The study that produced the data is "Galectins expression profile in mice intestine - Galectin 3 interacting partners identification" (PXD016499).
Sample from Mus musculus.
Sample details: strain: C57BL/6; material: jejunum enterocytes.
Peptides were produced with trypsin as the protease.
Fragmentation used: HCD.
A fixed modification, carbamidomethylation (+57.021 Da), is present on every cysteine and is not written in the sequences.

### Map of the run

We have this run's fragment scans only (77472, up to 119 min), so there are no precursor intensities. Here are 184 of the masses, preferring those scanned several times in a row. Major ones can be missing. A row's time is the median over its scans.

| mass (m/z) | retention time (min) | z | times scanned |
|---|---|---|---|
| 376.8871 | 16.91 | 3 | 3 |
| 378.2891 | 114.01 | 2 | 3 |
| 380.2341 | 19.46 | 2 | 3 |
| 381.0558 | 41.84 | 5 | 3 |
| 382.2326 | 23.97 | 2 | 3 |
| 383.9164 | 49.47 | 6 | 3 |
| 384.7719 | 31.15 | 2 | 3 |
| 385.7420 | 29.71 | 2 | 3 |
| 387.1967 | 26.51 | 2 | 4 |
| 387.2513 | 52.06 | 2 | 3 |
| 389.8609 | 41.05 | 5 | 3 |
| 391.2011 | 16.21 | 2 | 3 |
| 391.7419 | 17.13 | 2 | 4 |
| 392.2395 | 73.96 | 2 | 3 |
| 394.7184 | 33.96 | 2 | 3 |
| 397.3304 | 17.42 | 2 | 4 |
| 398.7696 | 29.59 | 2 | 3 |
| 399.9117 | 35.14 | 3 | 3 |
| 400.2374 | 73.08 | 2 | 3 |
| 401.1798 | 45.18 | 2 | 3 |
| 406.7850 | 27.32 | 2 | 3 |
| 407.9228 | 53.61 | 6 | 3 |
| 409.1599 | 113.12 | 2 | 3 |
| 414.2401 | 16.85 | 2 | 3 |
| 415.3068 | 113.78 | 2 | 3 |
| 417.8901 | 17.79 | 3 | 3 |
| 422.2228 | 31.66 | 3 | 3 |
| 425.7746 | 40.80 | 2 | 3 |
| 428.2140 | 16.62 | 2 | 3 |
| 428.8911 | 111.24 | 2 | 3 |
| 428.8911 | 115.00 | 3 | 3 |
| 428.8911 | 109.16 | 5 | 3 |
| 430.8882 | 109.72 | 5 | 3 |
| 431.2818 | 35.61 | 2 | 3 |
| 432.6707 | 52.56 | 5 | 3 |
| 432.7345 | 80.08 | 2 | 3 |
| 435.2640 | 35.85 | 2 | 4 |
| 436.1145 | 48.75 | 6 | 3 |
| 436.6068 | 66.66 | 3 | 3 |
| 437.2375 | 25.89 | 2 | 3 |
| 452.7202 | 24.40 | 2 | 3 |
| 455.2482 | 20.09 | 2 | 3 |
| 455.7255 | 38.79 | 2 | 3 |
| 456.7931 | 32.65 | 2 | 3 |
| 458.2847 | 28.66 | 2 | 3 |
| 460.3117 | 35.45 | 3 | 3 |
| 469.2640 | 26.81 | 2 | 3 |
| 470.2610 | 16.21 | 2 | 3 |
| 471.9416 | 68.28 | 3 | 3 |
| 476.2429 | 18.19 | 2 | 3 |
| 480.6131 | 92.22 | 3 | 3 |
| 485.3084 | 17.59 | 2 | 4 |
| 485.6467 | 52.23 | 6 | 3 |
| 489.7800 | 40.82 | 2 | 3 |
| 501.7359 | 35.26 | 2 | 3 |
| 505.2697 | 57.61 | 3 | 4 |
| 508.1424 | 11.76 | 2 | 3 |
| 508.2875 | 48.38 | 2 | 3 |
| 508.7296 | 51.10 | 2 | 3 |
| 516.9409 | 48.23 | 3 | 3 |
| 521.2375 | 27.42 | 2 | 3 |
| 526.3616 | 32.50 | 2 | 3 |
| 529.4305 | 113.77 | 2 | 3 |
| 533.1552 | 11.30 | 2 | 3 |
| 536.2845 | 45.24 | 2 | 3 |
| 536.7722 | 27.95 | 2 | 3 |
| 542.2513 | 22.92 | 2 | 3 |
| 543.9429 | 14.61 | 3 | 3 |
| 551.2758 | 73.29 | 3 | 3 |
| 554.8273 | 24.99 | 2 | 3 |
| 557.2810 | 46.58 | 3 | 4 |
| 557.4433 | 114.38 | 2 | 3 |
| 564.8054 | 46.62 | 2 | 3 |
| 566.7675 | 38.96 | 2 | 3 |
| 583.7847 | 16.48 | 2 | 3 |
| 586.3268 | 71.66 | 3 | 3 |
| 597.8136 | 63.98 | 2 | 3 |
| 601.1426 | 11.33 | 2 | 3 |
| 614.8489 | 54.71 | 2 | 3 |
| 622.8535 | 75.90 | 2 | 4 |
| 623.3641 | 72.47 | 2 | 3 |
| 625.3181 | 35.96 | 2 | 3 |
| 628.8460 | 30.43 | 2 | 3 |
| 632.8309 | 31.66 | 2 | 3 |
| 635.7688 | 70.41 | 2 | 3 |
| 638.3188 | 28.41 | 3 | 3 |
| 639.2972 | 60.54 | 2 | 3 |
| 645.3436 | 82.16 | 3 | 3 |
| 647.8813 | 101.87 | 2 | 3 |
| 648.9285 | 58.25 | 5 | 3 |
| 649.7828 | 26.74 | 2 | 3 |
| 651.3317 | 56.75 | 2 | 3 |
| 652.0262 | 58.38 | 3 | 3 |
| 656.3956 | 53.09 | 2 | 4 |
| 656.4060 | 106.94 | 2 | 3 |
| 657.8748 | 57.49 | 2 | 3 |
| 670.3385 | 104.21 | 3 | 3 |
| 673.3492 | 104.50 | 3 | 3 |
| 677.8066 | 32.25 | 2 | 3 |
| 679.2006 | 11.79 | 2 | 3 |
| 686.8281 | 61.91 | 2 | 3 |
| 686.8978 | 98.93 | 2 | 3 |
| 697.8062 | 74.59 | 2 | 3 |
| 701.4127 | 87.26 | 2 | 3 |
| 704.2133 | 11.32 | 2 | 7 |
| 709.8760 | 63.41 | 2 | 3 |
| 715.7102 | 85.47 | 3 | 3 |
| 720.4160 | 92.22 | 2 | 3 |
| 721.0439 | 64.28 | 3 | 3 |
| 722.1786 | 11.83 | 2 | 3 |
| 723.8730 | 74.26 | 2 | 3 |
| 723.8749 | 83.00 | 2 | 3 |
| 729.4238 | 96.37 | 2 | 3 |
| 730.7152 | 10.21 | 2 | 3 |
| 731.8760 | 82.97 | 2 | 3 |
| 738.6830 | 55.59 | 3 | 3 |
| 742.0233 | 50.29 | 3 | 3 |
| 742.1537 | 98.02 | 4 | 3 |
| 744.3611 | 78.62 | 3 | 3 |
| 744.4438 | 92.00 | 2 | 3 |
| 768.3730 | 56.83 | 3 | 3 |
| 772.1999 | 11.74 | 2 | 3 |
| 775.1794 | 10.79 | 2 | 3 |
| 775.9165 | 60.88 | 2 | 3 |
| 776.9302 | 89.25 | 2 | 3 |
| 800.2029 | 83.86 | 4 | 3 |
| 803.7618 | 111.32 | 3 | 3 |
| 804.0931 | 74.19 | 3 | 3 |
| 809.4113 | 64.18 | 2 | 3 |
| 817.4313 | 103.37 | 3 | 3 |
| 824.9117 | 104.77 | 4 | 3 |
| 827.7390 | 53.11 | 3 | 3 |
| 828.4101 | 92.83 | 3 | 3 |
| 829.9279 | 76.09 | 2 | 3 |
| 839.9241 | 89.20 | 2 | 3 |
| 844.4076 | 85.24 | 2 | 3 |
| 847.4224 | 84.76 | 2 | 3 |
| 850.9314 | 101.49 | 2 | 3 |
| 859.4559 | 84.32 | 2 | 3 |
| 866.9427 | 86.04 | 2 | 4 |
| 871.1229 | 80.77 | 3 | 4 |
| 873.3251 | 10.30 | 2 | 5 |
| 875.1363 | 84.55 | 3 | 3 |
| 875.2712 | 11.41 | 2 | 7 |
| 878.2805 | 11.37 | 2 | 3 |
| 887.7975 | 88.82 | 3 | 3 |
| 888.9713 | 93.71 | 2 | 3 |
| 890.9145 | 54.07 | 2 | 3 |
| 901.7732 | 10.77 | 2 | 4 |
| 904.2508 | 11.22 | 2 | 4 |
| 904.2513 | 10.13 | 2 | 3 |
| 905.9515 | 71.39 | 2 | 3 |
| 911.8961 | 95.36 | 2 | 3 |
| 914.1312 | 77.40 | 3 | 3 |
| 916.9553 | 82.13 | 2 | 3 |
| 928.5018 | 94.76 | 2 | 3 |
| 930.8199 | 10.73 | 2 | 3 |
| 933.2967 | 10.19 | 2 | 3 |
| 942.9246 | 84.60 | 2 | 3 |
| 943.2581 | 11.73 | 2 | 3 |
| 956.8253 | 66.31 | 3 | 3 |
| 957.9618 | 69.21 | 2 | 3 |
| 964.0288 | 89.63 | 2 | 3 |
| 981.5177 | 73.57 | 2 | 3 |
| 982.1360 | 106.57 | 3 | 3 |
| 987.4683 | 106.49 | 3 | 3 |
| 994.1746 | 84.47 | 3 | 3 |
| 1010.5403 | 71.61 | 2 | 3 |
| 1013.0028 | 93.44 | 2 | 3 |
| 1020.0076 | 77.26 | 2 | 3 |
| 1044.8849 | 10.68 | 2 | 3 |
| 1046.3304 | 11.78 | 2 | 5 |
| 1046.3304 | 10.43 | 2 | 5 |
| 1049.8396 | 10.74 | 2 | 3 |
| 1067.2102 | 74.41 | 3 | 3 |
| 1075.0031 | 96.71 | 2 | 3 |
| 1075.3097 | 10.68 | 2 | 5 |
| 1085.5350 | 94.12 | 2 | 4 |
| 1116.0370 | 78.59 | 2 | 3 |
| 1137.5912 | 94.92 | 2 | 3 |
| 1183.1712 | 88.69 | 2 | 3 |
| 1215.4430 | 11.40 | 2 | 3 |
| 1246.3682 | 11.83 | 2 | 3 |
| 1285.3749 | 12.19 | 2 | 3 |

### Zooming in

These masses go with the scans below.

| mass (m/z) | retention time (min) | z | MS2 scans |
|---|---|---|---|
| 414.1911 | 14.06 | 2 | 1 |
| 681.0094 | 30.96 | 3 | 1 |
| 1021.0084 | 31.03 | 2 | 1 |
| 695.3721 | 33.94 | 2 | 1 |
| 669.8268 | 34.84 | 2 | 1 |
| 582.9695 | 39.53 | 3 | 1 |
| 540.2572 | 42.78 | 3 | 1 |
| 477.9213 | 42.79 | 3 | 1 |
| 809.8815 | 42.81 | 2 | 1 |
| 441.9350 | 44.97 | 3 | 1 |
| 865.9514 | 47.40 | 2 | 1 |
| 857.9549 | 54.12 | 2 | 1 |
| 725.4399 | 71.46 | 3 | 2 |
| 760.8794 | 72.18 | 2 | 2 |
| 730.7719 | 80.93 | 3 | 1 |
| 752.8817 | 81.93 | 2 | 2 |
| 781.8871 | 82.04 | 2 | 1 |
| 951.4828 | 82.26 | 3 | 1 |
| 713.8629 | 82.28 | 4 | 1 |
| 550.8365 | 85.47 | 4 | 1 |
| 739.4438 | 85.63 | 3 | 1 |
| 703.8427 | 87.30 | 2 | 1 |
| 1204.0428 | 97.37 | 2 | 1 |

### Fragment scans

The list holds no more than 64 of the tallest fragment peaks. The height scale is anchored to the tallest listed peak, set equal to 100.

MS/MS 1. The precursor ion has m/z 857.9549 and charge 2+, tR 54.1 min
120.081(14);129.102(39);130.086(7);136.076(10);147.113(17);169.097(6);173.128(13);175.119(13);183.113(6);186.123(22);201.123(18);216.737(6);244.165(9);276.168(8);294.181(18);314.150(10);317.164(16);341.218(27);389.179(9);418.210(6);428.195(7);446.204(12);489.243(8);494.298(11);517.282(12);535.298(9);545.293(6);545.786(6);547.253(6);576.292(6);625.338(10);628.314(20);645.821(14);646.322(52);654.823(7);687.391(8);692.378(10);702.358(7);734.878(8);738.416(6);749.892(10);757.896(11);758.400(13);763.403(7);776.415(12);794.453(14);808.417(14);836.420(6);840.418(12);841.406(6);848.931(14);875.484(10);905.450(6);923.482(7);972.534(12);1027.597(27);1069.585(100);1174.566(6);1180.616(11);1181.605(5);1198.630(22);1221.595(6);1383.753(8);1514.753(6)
Peaks accounted for:
immonium F: 120.081
y1-H2O: 129.102
y1-NH3: 130.086
y1: 147.113
a2: 173.128
b2-H2O: 183.113
GK internal: 186.123
b2: 201.123
y2: 294.181
b3-H2O: 314.150
MGK internal: 317.164
b4: 389.179
TMGK internal: 418.210
MGKE internal: 446.204
b9++: 489.243
y4: 494.298
b5: 517.282
y9++: 535.298
b10++: 545.786
PPHLM internal: 576.292
y5: 625.338
b6-H2O: 628.314
b12-H2O++: 645.821
b6: 646.322
b12++: 654.823
y12++: 692.378
b13-H2O++: 702.358
y6: 738.416
y13++: 757.896
y13++ 13C: 758.400
y14++: 808.417
b8: 840.418
y7: 875.484
y8: 972.534
y9: 1069.585
y10-H2O: 1180.616
y10-NH3: 1181.605
y10: 1198.630
b11: 1221.595
y12: 1383.753
Candidates, best first:
- VTMGKEPPHLMSIFK, confident

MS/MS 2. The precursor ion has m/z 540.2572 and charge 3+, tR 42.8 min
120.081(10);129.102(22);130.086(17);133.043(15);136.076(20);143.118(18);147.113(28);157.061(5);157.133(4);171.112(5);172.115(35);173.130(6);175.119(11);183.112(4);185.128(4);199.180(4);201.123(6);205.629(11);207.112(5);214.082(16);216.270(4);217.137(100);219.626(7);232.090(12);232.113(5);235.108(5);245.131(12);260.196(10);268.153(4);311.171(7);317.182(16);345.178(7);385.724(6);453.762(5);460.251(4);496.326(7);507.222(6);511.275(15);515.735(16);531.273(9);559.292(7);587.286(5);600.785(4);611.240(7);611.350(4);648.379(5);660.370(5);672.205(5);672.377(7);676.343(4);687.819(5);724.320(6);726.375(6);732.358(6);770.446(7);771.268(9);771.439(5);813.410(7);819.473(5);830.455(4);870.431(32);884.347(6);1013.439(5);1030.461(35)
Peaks accounted for:
y1-H2O: 129.102
y1-NH3: 130.086
immonium C(cam): 133.043
GI-CO internal: 143.118
y1: 147.113
GI internal: 171.112
IS-CO internal: 173.130
IS-H2O internal: 183.112
IS internal: 201.123
SSG-H2O internal: 214.082
a2: 217.137
SSG internal: 232.090
b2: 245.131
y2: 260.196
ISSG internal: 345.178
y4: 496.326
y9-NH3++: 507.222
y9++: 515.735
y11++: 600.785
y5: 611.350
y13++: 687.819
y6: 726.375
y7: 813.410
y8: 870.431
y9-NH3: 1013.439
y9: 1030.461
Candidates, best first:
- MISSGICGSDDHVLK, confident

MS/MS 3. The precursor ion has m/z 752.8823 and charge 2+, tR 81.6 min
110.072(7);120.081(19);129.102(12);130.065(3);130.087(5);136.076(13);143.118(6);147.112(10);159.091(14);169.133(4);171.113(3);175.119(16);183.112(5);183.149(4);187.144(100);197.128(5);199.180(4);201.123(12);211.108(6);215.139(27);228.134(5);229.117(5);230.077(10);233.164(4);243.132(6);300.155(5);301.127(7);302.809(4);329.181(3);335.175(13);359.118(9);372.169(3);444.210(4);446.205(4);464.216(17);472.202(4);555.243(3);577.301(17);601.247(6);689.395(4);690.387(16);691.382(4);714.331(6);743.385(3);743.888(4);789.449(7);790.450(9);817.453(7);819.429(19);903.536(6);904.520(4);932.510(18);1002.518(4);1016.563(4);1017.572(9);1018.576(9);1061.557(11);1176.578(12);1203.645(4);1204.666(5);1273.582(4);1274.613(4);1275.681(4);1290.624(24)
Peaks accounted for:
y1-H2O: 129.102
y1-NH3: 130.087
y1: 147.112
a2: 187.144
b2-H2O: 197.128
b2: 215.139
LN internal: 228.134
ND internal: 230.077
EL internal: 243.132
IEG internal: 300.155
b3: 329.181
y3: 335.175
NDE internal: 359.118
b4: 444.210
y4-H2O: 446.205
y4: 464.216
LNDE internal: 472.202
b5-H2O: 555.243
y5: 577.301
y6: 690.387
y7: 819.429
y8: 932.510
y9: 1061.557
y10: 1176.578
y11-NH3: 1273.582
y11: 1290.624
Candidates, best first:
- TLNDELEIIEGMK, confident

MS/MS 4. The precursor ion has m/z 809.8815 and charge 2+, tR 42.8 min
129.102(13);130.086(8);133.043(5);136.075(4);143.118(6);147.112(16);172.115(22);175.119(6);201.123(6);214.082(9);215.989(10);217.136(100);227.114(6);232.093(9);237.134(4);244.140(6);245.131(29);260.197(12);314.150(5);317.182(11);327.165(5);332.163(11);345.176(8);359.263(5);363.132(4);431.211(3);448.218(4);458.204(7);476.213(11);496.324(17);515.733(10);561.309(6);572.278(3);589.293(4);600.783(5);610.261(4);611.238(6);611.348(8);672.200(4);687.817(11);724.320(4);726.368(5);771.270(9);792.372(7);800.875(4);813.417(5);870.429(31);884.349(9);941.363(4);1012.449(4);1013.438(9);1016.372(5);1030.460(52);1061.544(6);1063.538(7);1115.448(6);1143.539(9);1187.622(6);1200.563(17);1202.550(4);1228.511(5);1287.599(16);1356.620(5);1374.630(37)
Same neutral mass as scan 2, in a different charge state and at about the same time. Shared peaks include scan 2's y5, y6, y7, y8, y9, y9++, y11++ and y13++.
Peaks accounted for:
y1-H2O: 129.102
y1-NH3: 130.086
immonium C(cam): 133.043
y1: 147.112
IS internal: 201.123
SSG-H2O internal: 214.082
a2: 217.136
SSG internal: 232.093
HV internal: 237.134
b2: 245.131
y2: 260.197
b3-H2O: 314.150
b3: 332.163
ISSG internal: 345.176
y3: 359.263
a5: 448.218
b5-H2O: 458.204
b5: 476.213
y4: 496.324
y9++: 515.733
y10++: 572.278
b6: 589.293
y11++: 600.783
y5: 611.348
y13++: 687.817
y6: 726.368
prec-H2O++: 800.875
y7: 813.417
y8: 870.429
y9-H2O: 1012.449
y9-NH3: 1013.438
y9: 1030.460
y10: 1143.539
y11: 1200.563
y12: 1287.599
y13-H2O: 1356.620
y13: 1374.630
Candidates, best first:
- MISSGICGSDDHVLK, confident

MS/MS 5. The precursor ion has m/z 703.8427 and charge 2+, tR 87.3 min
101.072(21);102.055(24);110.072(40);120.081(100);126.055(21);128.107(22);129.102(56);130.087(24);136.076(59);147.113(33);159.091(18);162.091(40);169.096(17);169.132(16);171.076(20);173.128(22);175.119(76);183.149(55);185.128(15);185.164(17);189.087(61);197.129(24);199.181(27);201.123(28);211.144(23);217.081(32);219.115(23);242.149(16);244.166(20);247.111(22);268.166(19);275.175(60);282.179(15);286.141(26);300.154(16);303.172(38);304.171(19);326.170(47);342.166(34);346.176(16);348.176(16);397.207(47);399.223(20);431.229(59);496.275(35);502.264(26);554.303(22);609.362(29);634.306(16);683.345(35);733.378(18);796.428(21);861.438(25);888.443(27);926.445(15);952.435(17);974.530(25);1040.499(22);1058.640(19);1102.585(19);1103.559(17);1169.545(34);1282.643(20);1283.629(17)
Peaks accounted for: no ion series assigned
Candidates, best first: not identified

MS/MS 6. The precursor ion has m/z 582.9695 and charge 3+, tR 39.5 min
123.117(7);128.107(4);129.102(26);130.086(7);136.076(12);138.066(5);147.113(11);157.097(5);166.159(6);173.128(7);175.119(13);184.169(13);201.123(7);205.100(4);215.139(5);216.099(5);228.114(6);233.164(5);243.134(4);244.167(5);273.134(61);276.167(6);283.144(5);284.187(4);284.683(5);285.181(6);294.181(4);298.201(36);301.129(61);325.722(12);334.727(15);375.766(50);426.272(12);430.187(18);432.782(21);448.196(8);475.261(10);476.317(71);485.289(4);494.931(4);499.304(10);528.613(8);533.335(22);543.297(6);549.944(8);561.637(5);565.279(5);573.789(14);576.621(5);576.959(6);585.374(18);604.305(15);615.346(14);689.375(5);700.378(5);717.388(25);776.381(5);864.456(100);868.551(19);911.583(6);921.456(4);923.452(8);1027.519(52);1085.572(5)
Relative to scan 1, the neutral mass is about 31.99 Da heavier. Shared peaks include that scan's b2, y1 and y2.
Peaks accounted for:
y1-H2O: 129.102
y1-NH3: 130.086
y1: 147.113
a2: 173.128
b2: 201.123
y2: 294.181
y9++: 543.297
y14+++: 549.944
prec-CH4SO+++: 561.637
prec-H2O+++: 576.959
y12++: 700.378
y9: 1085.572
Candidates, best first:
- VTM[+15.9949]GKEPPHLM[+15.9949]SIFK, fairly confident
Likely interfering peptide: HYFIEVNSR (2+), giving y1 175.119, b2 301.129, b3 448.196, y4 475.261, y5 604.305, y6 717.388, y7 864.456, y8 1027.519

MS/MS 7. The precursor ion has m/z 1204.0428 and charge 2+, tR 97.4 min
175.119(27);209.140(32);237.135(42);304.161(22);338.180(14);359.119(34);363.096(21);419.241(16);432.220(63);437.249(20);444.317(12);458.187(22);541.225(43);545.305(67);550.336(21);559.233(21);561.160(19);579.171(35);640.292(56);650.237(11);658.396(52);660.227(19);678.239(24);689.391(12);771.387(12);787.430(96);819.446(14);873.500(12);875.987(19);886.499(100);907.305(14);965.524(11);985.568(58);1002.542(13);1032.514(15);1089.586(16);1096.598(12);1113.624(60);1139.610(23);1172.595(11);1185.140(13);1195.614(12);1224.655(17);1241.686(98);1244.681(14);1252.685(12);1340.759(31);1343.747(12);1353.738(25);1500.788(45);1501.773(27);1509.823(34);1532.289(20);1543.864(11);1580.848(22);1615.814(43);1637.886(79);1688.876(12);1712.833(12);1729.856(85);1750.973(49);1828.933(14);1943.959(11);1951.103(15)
Peaks accounted for:
y1: 175.119
y2: 304.161
DSC internal: 363.096
y3: 432.220
y4: 545.305
b5-H2O: 561.160
b5: 579.171
y5: 658.396
b6-H2O: 660.227
b6: 678.239
y6: 787.430
y7: 886.499
b8: 907.305
y8: 985.568
y9-NH3: 1096.598
y9: 1113.624
y10-NH3: 1224.655
y10: 1241.686
y11: 1340.759
y12: 1500.788
y13: 1615.814
y14-NH3: 1712.833
y14: 1729.856
y15: 1828.933
y16: 1943.959
Candidates, best first:
- TDSCDVNDCVQQVVELLQER, confident
Likely interfering peptide: DDQVTVIGAGVTLHEALAAAESLK (2+), giving b3 359.119, b4 458.187, b5 559.233, b7 771.387, y9 873.500, y10 1002.542, y11 1139.610, y12 1252.685, y13 1353.738, y15 1509.823, y17 1637.886, y18 1750.973

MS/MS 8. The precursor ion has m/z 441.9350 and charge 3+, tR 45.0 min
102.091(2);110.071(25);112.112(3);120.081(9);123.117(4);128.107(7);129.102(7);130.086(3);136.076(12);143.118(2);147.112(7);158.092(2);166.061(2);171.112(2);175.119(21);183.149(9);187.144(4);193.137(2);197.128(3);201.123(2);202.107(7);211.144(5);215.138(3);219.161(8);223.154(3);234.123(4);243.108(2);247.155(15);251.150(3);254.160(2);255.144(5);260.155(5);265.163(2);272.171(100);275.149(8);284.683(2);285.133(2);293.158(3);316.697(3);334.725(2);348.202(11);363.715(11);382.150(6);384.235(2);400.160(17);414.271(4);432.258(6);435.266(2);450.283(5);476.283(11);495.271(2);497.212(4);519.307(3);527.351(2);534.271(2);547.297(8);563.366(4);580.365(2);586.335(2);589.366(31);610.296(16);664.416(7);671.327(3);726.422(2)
Peaks accounted for:
immonium F: 120.081
y1-H2O: 129.102
y1-NH3: 130.086
immonium Y: 136.076
y1: 147.112
b3: 384.235
y3: 450.283
a4: 519.307
b4: 547.297
y4: 563.366
y5: 664.416
Candidates, best first:
- IRNYLTIFRK, fairly confident

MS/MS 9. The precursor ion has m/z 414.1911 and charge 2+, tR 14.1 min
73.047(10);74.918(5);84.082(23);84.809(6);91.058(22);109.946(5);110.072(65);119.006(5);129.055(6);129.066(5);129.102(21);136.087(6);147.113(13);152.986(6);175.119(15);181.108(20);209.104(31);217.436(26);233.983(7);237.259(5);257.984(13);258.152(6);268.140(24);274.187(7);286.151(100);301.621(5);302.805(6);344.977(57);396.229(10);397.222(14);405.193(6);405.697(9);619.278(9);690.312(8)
Peaks accounted for:
immonium H: 110.072
AG internal: 129.066
y1: 175.119
a2: 181.108
b2: 209.104
y2-NH3: 286.151
prec-H2O++: 405.193
y6: 619.278
y7: 690.312
Candidates, best first:
- HAGGDSQR, tentative

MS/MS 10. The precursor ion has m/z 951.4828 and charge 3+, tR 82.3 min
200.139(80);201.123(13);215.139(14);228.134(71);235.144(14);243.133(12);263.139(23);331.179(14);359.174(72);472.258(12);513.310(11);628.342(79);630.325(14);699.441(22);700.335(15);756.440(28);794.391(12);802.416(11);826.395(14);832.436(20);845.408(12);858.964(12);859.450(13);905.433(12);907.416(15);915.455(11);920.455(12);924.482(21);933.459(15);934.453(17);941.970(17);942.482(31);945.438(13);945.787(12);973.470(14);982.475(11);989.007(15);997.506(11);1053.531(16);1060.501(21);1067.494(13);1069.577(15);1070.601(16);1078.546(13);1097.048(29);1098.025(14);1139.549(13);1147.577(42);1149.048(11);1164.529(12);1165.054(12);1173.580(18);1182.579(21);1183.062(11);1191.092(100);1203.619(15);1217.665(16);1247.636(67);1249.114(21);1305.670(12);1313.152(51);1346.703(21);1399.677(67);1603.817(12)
Peaks accounted for:
a2: 200.139
LS internal: 201.123
IE-CO internal: 215.139
b2: 228.134
IE internal: 243.133
a3: 331.179
b3: 359.174
b4: 472.258
y6: 628.342
y7: 756.440
y14++: 802.416
y15++: 858.964
y16++: 924.482
prec-NH3+++: 945.787
y17++: 989.007
y18++: 1053.531
y10: 1070.601
y19++: 1097.048
y20++: 1147.577
y21-NH3++: 1182.579
y21++: 1191.092
y11: 1217.665
y22++: 1247.636
y23++: 1313.152
y12: 1346.703
y14: 1603.817
Candidates, best first:
- NLMLSTSEEMIEKEFNSIKPGAVER, fairly confident
Likely interfering peptide: YVLEPEISFTADSSFAK (2+), giving b2 263.139, y8 826.395, y10 1060.501, b9 1078.546, y11 1173.580, y13 1399.677

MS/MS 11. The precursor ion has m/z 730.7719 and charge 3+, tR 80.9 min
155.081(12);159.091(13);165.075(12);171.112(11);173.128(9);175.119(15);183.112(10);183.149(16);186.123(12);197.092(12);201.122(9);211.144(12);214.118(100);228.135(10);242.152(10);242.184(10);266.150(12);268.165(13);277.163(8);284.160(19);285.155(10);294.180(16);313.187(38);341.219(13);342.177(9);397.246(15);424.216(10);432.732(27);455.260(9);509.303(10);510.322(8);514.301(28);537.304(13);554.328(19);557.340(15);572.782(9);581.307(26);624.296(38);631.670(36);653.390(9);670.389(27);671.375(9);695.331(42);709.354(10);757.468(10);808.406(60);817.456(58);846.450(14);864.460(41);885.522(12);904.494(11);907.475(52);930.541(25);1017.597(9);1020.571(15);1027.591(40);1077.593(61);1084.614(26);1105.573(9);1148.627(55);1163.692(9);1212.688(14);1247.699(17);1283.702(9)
Peaks accounted for:
b2: 242.184
y9++: 514.301
y6: 670.389
y7: 817.456
y8: 930.541
y9: 1027.591
y10: 1084.614
y12: 1212.688
y13: 1283.702
Candidates, best first:
- LKPSVIIGVAGAGPLFTH[+15.9949]GVIK, doubtful

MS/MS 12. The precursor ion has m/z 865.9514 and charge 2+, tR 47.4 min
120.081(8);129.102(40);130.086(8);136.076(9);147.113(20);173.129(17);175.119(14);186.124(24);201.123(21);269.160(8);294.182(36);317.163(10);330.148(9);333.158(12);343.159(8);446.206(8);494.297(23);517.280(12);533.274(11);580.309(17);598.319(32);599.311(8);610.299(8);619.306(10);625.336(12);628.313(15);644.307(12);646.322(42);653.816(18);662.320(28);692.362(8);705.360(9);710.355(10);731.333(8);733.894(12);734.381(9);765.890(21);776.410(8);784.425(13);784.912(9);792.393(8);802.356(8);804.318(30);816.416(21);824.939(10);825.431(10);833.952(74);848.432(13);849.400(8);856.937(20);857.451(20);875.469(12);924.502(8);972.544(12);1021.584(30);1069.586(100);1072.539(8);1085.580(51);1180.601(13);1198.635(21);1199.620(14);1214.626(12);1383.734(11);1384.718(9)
Relative to scan 6, the neutral mass is about 16.00 Da lighter. Recurring here: scan 6's b2, y1 and y2. Shifted by that mass: scan 6's y9 to 1069.586.
Peaks accounted for:
immonium F: 120.081
y1-H2O: 129.102
y1-NH3: 130.086
y1: 147.113
a2: 173.129
GK internal: 186.124
b2: 201.123
y2: 294.182
b3-H2O: 330.148
M[+15.9949]GK internal: 333.158
y4: 494.297
b5: 533.274
b6-CH4SO: 598.319
b11-H2O++: 610.299
b11++: 619.306
y5: 625.336
b6-H2O: 644.307
b12-H2O++: 653.816
b6: 662.320
b13-H2O++: 710.355
y13-CH4SO++: 733.894
y13++: 765.890
y14++: 816.416
prec-CH4SO++: 833.952
prec-H2O++: 856.937
y9: 1069.586
y10: 1198.635
y12: 1383.734
Candidates, best first:
- VTM[+15.9949]GKEPPHLMSIFK, confident

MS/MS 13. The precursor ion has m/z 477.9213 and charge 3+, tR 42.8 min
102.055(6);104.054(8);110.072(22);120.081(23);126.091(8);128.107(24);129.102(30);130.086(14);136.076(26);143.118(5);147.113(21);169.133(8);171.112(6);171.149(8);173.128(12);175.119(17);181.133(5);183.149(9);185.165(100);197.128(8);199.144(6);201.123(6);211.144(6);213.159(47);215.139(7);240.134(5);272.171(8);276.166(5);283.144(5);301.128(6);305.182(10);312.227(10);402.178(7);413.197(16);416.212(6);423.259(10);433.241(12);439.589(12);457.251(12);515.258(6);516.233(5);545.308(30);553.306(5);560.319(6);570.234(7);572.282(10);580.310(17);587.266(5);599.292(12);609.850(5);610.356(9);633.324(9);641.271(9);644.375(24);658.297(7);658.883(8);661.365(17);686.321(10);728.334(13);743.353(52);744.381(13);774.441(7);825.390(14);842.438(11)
Peaks accounted for:
immonium E: 102.055
immonium H: 110.072
y1-H2O: 129.102
y1-NH3: 130.086
immonium Y: 136.076
a1: 143.118
y1: 147.113
b1: 171.112
b2-H2O: 240.134
y3: 423.259
b4: 516.233
y4: 560.319
b5-NH3: 570.234
b5: 587.266
b6-NH3: 641.271
b6: 658.297
y5: 661.365
y6: 774.441
Candidates, best first:
- [+42.0106]-KSEEAAITHYLK, fairly confident

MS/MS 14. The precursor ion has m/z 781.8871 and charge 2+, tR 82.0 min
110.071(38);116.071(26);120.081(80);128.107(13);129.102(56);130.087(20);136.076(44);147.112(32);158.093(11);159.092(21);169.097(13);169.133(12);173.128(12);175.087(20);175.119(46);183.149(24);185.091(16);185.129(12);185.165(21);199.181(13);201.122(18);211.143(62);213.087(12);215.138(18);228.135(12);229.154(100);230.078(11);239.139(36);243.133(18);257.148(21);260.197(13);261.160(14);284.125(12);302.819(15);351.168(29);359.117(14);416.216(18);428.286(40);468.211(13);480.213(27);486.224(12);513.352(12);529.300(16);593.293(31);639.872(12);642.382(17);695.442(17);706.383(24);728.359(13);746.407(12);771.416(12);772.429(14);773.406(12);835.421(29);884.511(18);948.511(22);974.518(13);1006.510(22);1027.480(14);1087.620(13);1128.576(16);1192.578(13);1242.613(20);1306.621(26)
Peaks accounted for:
a1: 116.071
y1-H2O: 129.102
y1-NH3: 130.087
y1: 147.112
a2: 229.154
b2-H2O: 239.139
b2: 257.148
y3: 351.168
NDE internal: 359.117
y4-CH4SO: 416.216
b4-H2O: 468.211
y4: 480.213
b4: 486.224
y5-CH4SO: 529.300
y5: 593.293
y6-CH4SO: 642.382
y6: 706.383
b6: 728.359
y7: 835.421
y8-CH4SO: 884.511
y8: 948.511
y10-CH4SO: 1128.576
y10: 1192.578
y11: 1306.621
Candidates, best first:
- [+42.0106]-TLNDELEIIEGM[+15.9949]K, fairly confident

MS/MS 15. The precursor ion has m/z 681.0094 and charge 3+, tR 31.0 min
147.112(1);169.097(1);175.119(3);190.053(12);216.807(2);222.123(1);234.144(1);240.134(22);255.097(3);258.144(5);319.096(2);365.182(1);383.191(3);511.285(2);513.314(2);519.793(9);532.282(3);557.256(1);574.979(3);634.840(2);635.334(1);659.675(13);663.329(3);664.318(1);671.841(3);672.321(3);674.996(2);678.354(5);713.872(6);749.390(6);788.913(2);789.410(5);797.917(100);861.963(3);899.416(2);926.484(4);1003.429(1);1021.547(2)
Peaks accounted for:
PA internal: 169.097
y1: 175.119
b1: 190.053
PAA internal: 240.134
b2-CH4SO: 255.097
EK internal: 258.144
b2: 319.096
b3-CH4SO: 383.191
y10-NH3++: 511.285
y5: 513.314
y10++: 519.793
y16+++: 532.282
PAASTE internal: 557.256
y17+++: 574.979
y12++: 634.840
prec-CH4SO+++: 659.675
y13++: 678.354
y14++: 713.872
y15++: 749.390
y16-H2O++: 788.913
y16-NH3++: 789.410
y16++: 797.917
y17++: 861.963
y18++: 926.484
y10-NH3: 1021.547
Candidates, best first:
- [+42.0106]-M[+15.9949]EKPAASTEPQGSRPALGR, confident

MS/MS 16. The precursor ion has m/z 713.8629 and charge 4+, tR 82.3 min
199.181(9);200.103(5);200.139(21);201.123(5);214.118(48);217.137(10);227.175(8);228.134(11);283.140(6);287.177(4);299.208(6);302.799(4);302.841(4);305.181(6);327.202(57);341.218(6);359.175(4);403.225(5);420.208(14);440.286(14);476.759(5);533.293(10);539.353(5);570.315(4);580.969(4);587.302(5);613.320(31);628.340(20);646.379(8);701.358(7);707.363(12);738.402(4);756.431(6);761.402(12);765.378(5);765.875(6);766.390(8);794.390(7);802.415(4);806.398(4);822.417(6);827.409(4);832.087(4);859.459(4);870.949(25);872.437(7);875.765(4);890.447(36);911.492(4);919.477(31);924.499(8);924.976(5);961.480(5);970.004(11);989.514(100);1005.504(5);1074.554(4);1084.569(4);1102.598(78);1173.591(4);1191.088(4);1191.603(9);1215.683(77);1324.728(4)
The same neutral mass as scan 10, at another charge and at about the same time. Recurring here: scan 10's b2, b3, y6, y7, y14++, y16++ and y21++.
Peaks accounted for:
a2: 200.139
b2: 228.134
b3: 359.175
y3: 403.225
y6: 628.340
y7: 756.431
y20+++: 765.378
y21+++: 794.390
y14++: 802.415
y22+++: 832.087
y23+++: 875.765
y16++: 924.499
y21++: 1191.088
Candidates, best first:
- NLMLSTSEEMIEKEFNSIKPGAVER, fairly confident

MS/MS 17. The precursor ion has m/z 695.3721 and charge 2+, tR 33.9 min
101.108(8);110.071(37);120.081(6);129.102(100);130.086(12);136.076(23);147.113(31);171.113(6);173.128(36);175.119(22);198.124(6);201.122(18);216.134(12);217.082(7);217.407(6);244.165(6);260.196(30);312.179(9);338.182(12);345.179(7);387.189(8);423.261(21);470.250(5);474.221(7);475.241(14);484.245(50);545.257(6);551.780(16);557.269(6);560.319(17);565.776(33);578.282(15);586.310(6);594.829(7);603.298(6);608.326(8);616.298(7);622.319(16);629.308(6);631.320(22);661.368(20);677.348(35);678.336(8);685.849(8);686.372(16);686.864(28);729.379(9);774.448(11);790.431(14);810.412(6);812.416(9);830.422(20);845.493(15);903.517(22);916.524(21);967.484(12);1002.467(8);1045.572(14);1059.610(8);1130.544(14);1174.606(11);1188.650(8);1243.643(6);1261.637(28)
Relative to scan 13, the neutral mass is about 42.01 Da lighter. The peaks in common include that scan's y1, y3, y4, y5 and y6. Shifted by that mass: scan 13's b4 to 474.221, b5 to 545.257, b6 to 616.298.
Peaks accounted for:
a1: 101.108
immonium H: 110.071
y1-H2O: 129.102
y1-NH3: 130.086
immonium Y: 136.076
y1: 147.113
b2-H2O: 198.124
b2: 216.134
SE internal: 217.082
y2: 260.196
b3: 345.179
y3: 423.261
b4: 474.221
b9-H2O++: 475.241
b9++: 484.245
b5: 545.257
b10-NH3++: 557.269
y4: 560.319
b10++: 565.776
b6: 616.298
b11++: 622.319
y11++: 631.320
y5: 661.368
prec-H2O++: 686.372
prec-NH3++: 686.864
b7: 729.379
y6: 774.448
b8-H2O: 812.416
b8: 830.422
y7: 845.493
y8: 916.524
b9: 967.484
y9: 1045.572
b10: 1130.544
y10: 1174.606
b11: 1243.643
y11: 1261.637
Candidates, best first:
- KSEEAAITHYLK, confident

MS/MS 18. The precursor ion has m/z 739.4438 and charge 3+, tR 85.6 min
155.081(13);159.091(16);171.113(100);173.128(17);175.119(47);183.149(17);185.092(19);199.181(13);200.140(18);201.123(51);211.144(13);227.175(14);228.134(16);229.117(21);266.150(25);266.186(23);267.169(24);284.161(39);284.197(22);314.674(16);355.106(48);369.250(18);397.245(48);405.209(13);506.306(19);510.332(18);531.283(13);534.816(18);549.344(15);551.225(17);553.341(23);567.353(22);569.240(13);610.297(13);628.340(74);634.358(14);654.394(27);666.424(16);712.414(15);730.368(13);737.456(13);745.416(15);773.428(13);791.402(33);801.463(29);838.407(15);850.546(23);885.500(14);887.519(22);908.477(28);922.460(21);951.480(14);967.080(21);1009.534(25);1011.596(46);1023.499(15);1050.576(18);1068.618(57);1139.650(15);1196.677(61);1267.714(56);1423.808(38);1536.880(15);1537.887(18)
Peaks accounted for:
GVA internal: 228.134
PSV-H2O internal: 266.150
b2-H2O: 266.186
b2-NH3: 267.169
PSV internal: 284.161
b2: 284.197
PSVI internal: 397.245
y9++: 506.306
PSVII internal: 510.332
y10++: 534.816
b5-H2O: 549.344
y5: 553.341
b5: 567.353
y13++: 634.358
y6: 654.394
y15++: 712.414
y7: 801.463
b8: 850.546
y20++: 967.080
y9: 1011.596
y10: 1068.618
y11: 1139.650
y12: 1196.677
y13: 1267.714
y15: 1423.808
y16: 1536.880
y16 13C: 1537.887
Candidates, best first:
- [+42.0106]-LKPSVIIGVAGAGPLFTHGVIK, leaning
- LK[+42.0106]PSVIIGVAGAGPLFTHGVIK, doubtful
The doubt is over which residue is modified.

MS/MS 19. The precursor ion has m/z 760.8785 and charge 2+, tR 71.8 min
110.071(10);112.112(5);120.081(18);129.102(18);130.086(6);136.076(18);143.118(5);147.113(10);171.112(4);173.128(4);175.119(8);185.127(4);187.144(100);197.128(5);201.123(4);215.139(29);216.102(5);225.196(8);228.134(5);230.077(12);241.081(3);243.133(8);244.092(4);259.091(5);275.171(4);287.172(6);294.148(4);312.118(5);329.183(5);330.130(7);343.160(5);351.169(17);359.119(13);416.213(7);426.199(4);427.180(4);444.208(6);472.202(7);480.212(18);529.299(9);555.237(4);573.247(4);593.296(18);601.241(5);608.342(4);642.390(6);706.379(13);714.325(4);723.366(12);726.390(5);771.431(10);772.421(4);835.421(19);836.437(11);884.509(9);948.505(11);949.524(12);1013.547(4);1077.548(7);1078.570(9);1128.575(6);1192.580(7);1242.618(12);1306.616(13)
Compared with scan 3, this peptide measures about 15.99 Da heavier. The peaks in common include that scan's b2, b3, b4 and y1. Shifted by that mass: scan 3's y3 to 351.169, y4 to 480.212, y5 to 593.296, y6 to 706.379, y7 to 835.421.
Peaks accounted for:
y1-H2O: 129.102
y1-NH3: 130.086
y1: 147.113
a2: 187.144
b2-H2O: 197.128
b2: 215.139
LN internal: 228.134
ND internal: 230.077
EL internal: 243.133
y3-CH4SO: 287.172
y2: 294.148
b3: 329.183
LND internal: 343.160
y3: 351.169
NDE internal: 359.119
a4: 416.213
b4-H2O: 426.199
b4-NH3: 427.180
b4: 444.208
LNDE internal: 472.202
y4: 480.212
y5-CH4SO: 529.299
b5-H2O: 555.237
b5: 573.247
y5: 593.296
y6: 706.379
y7: 835.421
y8-CH4SO: 884.509
y8: 948.505
y9-CH4SO: 1013.547
y9: 1077.548
y10-CH4SO: 1128.575
y10: 1192.580
y11-CH4SO: 1242.618
y11: 1306.616
Candidates, best first:
- TLNDELEIIEGM[+15.9949]K, confident

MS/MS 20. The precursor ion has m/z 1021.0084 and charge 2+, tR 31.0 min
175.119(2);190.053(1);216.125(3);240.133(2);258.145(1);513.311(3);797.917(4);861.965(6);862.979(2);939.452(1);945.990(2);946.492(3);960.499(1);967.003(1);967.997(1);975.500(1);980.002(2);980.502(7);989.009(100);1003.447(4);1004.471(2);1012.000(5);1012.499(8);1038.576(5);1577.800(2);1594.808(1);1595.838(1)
The same neutral mass as scan 15, at another charge and at about the same time. The peaks in common include scan 15's b1, y1, y5, y16++ and y17++.
Peaks accounted for:
y1: 175.119
b1: 190.053
PAA internal: 240.133
y5: 513.311
y16++: 797.917
y17++: 861.965
prec-CH4SO++: 989.009
b9: 1003.447
prec-H2O++: 1012.000
prec-NH3++: 1012.499
y10: 1038.576
y16-NH3: 1577.800
Candidates, best first:
- [+42.0106]-M[+15.9949]EKPAASTEPQGSRPALGR, fairly confident

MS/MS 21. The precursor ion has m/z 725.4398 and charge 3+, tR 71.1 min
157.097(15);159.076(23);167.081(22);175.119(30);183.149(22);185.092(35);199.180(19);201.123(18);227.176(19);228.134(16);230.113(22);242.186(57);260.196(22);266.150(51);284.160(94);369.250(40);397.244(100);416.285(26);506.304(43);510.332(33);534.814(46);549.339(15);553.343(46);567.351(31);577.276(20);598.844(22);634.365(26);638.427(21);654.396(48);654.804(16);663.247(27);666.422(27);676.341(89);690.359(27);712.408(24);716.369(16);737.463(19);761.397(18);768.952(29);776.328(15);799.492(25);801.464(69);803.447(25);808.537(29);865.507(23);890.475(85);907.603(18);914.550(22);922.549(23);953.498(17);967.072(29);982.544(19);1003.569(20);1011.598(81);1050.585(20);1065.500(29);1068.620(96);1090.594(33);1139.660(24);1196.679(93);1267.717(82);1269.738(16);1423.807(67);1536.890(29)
Peaks accounted for:
GV internal: 157.097
PS-H2O internal: 167.081
PS internal: 185.092
II-CO internal: 199.180
II internal: 227.176
GVA internal: 228.134
b2: 242.186
y2: 260.196
PSV-H2O internal: 266.150
PSV internal: 284.160
PSVI internal: 397.244
y4: 416.285
y9++: 506.304
PSVII internal: 510.332
y10++: 534.814
y5: 553.343
PSVIIG internal: 567.351
y12++: 598.844
y13++: 634.365
b6: 638.427
y6: 654.396
y15++: 712.408
y16++: 768.952
y7: 801.464
b8: 808.537
b9: 907.603
y8: 914.550
y20++: 967.072
y9: 1011.598
y10: 1068.620
y11: 1139.660
y12: 1196.679
y13: 1267.717
y15: 1423.807
y16: 1536.890
Candidates, best first:
- LKPSVIIGVAGAGPLFTHGVIK, confident

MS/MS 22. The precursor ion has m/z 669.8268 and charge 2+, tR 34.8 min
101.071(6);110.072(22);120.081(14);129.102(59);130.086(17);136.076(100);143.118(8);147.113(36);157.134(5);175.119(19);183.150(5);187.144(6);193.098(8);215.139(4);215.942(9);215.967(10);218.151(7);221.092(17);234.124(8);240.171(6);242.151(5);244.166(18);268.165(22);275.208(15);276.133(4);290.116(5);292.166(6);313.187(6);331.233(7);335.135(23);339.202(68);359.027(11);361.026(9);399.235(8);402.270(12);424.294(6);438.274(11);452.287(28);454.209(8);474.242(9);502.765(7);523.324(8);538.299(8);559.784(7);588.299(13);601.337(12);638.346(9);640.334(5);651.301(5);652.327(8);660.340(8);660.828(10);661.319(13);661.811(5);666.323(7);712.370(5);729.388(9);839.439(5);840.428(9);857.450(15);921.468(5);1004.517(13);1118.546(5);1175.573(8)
Peaks accounted for:
immonium Q: 101.071
immonium F: 120.081
y1-H2O: 129.102
y1-NH3: 130.086
immonium Y: 136.076
y1: 147.113
a2: 193.098
b2: 221.092
y2: 275.208
FQ internal: 276.133
YK internal: 292.166
b3: 335.135
y3: 438.274
y7++: 502.765
y8++: 559.784
y9++: 588.299
y4: 601.337
prec-H2O++: 660.828
prec-NH3++: 661.319
y5-NH3: 712.370
y5: 729.388
y6-NH3: 840.428
y6: 857.450
y7: 1004.517
y8: 1118.546
y9: 1175.573
Candidates, best first:
- YGNFQQYYKK, confident

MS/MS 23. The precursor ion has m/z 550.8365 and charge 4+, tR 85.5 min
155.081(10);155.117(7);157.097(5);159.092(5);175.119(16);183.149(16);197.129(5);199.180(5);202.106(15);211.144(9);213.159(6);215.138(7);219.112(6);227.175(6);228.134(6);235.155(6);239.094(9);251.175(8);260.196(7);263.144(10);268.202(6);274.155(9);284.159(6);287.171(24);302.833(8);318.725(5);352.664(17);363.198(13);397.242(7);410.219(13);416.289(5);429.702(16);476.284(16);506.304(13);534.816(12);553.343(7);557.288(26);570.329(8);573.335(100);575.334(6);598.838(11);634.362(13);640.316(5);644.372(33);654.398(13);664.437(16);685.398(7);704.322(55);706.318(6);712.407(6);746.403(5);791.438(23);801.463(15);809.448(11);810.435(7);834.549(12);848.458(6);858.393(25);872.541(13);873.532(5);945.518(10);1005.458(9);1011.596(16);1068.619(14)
Relative to scan 21, this peptide measures about 26.02 Da heavier. The peaks in common include that scan's y7, y9, y9++, y10, y10++, y12++, y13++ and y15++. Moved by the same mass: that scan's b2 to 268.202, b6 to 664.437, b8 to 834.549.
Peaks accounted for:
GVA internal: 228.134
b2-NH3: 251.175
y2: 260.196
b2: 268.202
PSV internal: 284.159
PSVI internal: 397.242
y4: 416.289
y9++: 506.304
y10++: 534.816
y5: 553.343
y11++: 570.329
y12++: 598.838
y13++: 634.362
y6: 654.398
b6: 664.437
b21+++: 685.398
y15++: 712.407
y7: 801.463
b8: 834.549
y9: 1011.596
y10: 1068.619
Candidates, best first:
- [+26.0157]-LKPSVIIGVAGAGPLFTHGVIK, leaning

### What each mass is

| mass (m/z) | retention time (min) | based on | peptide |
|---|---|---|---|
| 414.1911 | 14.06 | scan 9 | HAGGDSQR (uncertain) |
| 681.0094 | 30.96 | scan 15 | [+42.0106]-M[+15.9949]EKPAASTEPQGSRPALGR |
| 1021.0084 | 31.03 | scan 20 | [+42.0106]-M[+15.9949]EKPAASTEPQGSRPALGR |
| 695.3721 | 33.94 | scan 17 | KSEEAAITHYLK |
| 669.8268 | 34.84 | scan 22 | YGNFQQYYKK |
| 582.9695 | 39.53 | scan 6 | VTM[+15.9949]GKEPPHLM[+15.9949]SIFK |
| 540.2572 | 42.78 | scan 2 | MISSGICGSDDHVLK |
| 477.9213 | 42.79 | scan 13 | [+42.0106]-KSEEAAITHYLK |
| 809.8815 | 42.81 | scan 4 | MISSGICGSDDHVLK |
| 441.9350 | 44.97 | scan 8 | IRNYLTIFRK |
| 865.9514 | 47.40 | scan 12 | VTM[+15.9949]GKEPPHLMSIFK |
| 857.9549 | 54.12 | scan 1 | VTMGKEPPHLMSIFK |
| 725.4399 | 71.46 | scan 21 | LKPSVIIGVAGAGPLFTHGVIK |
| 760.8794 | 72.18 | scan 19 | TLNDELEIIEGM[+15.9949]K |
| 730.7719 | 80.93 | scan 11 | LKPSVIIGVAGAGPLFTH[+15.9949]GVIK (only a guess) |
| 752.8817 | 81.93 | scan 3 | TLNDELEIIEGMK |
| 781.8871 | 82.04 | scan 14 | [+42.0106]-TLNDELEIIEGM[+15.9949]K |
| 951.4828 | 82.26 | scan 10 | NLMLSTSEEMIEKEFNSIKPGAVER |
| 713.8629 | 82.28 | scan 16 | NLMLSTSEEMIEKEFNSIKPGAVER |
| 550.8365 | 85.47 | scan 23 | [+26.0157]-LKPSVIIGVAGAGPLFTHGVIK (uncertain) |
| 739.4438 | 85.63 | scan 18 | [+42.0106]-LKPSVIIGVAGAGPLFTHGVIK (site uncertain) |
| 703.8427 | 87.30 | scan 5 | unlabelled |
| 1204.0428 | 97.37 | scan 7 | TDSCDVNDCVQQVVELLQER |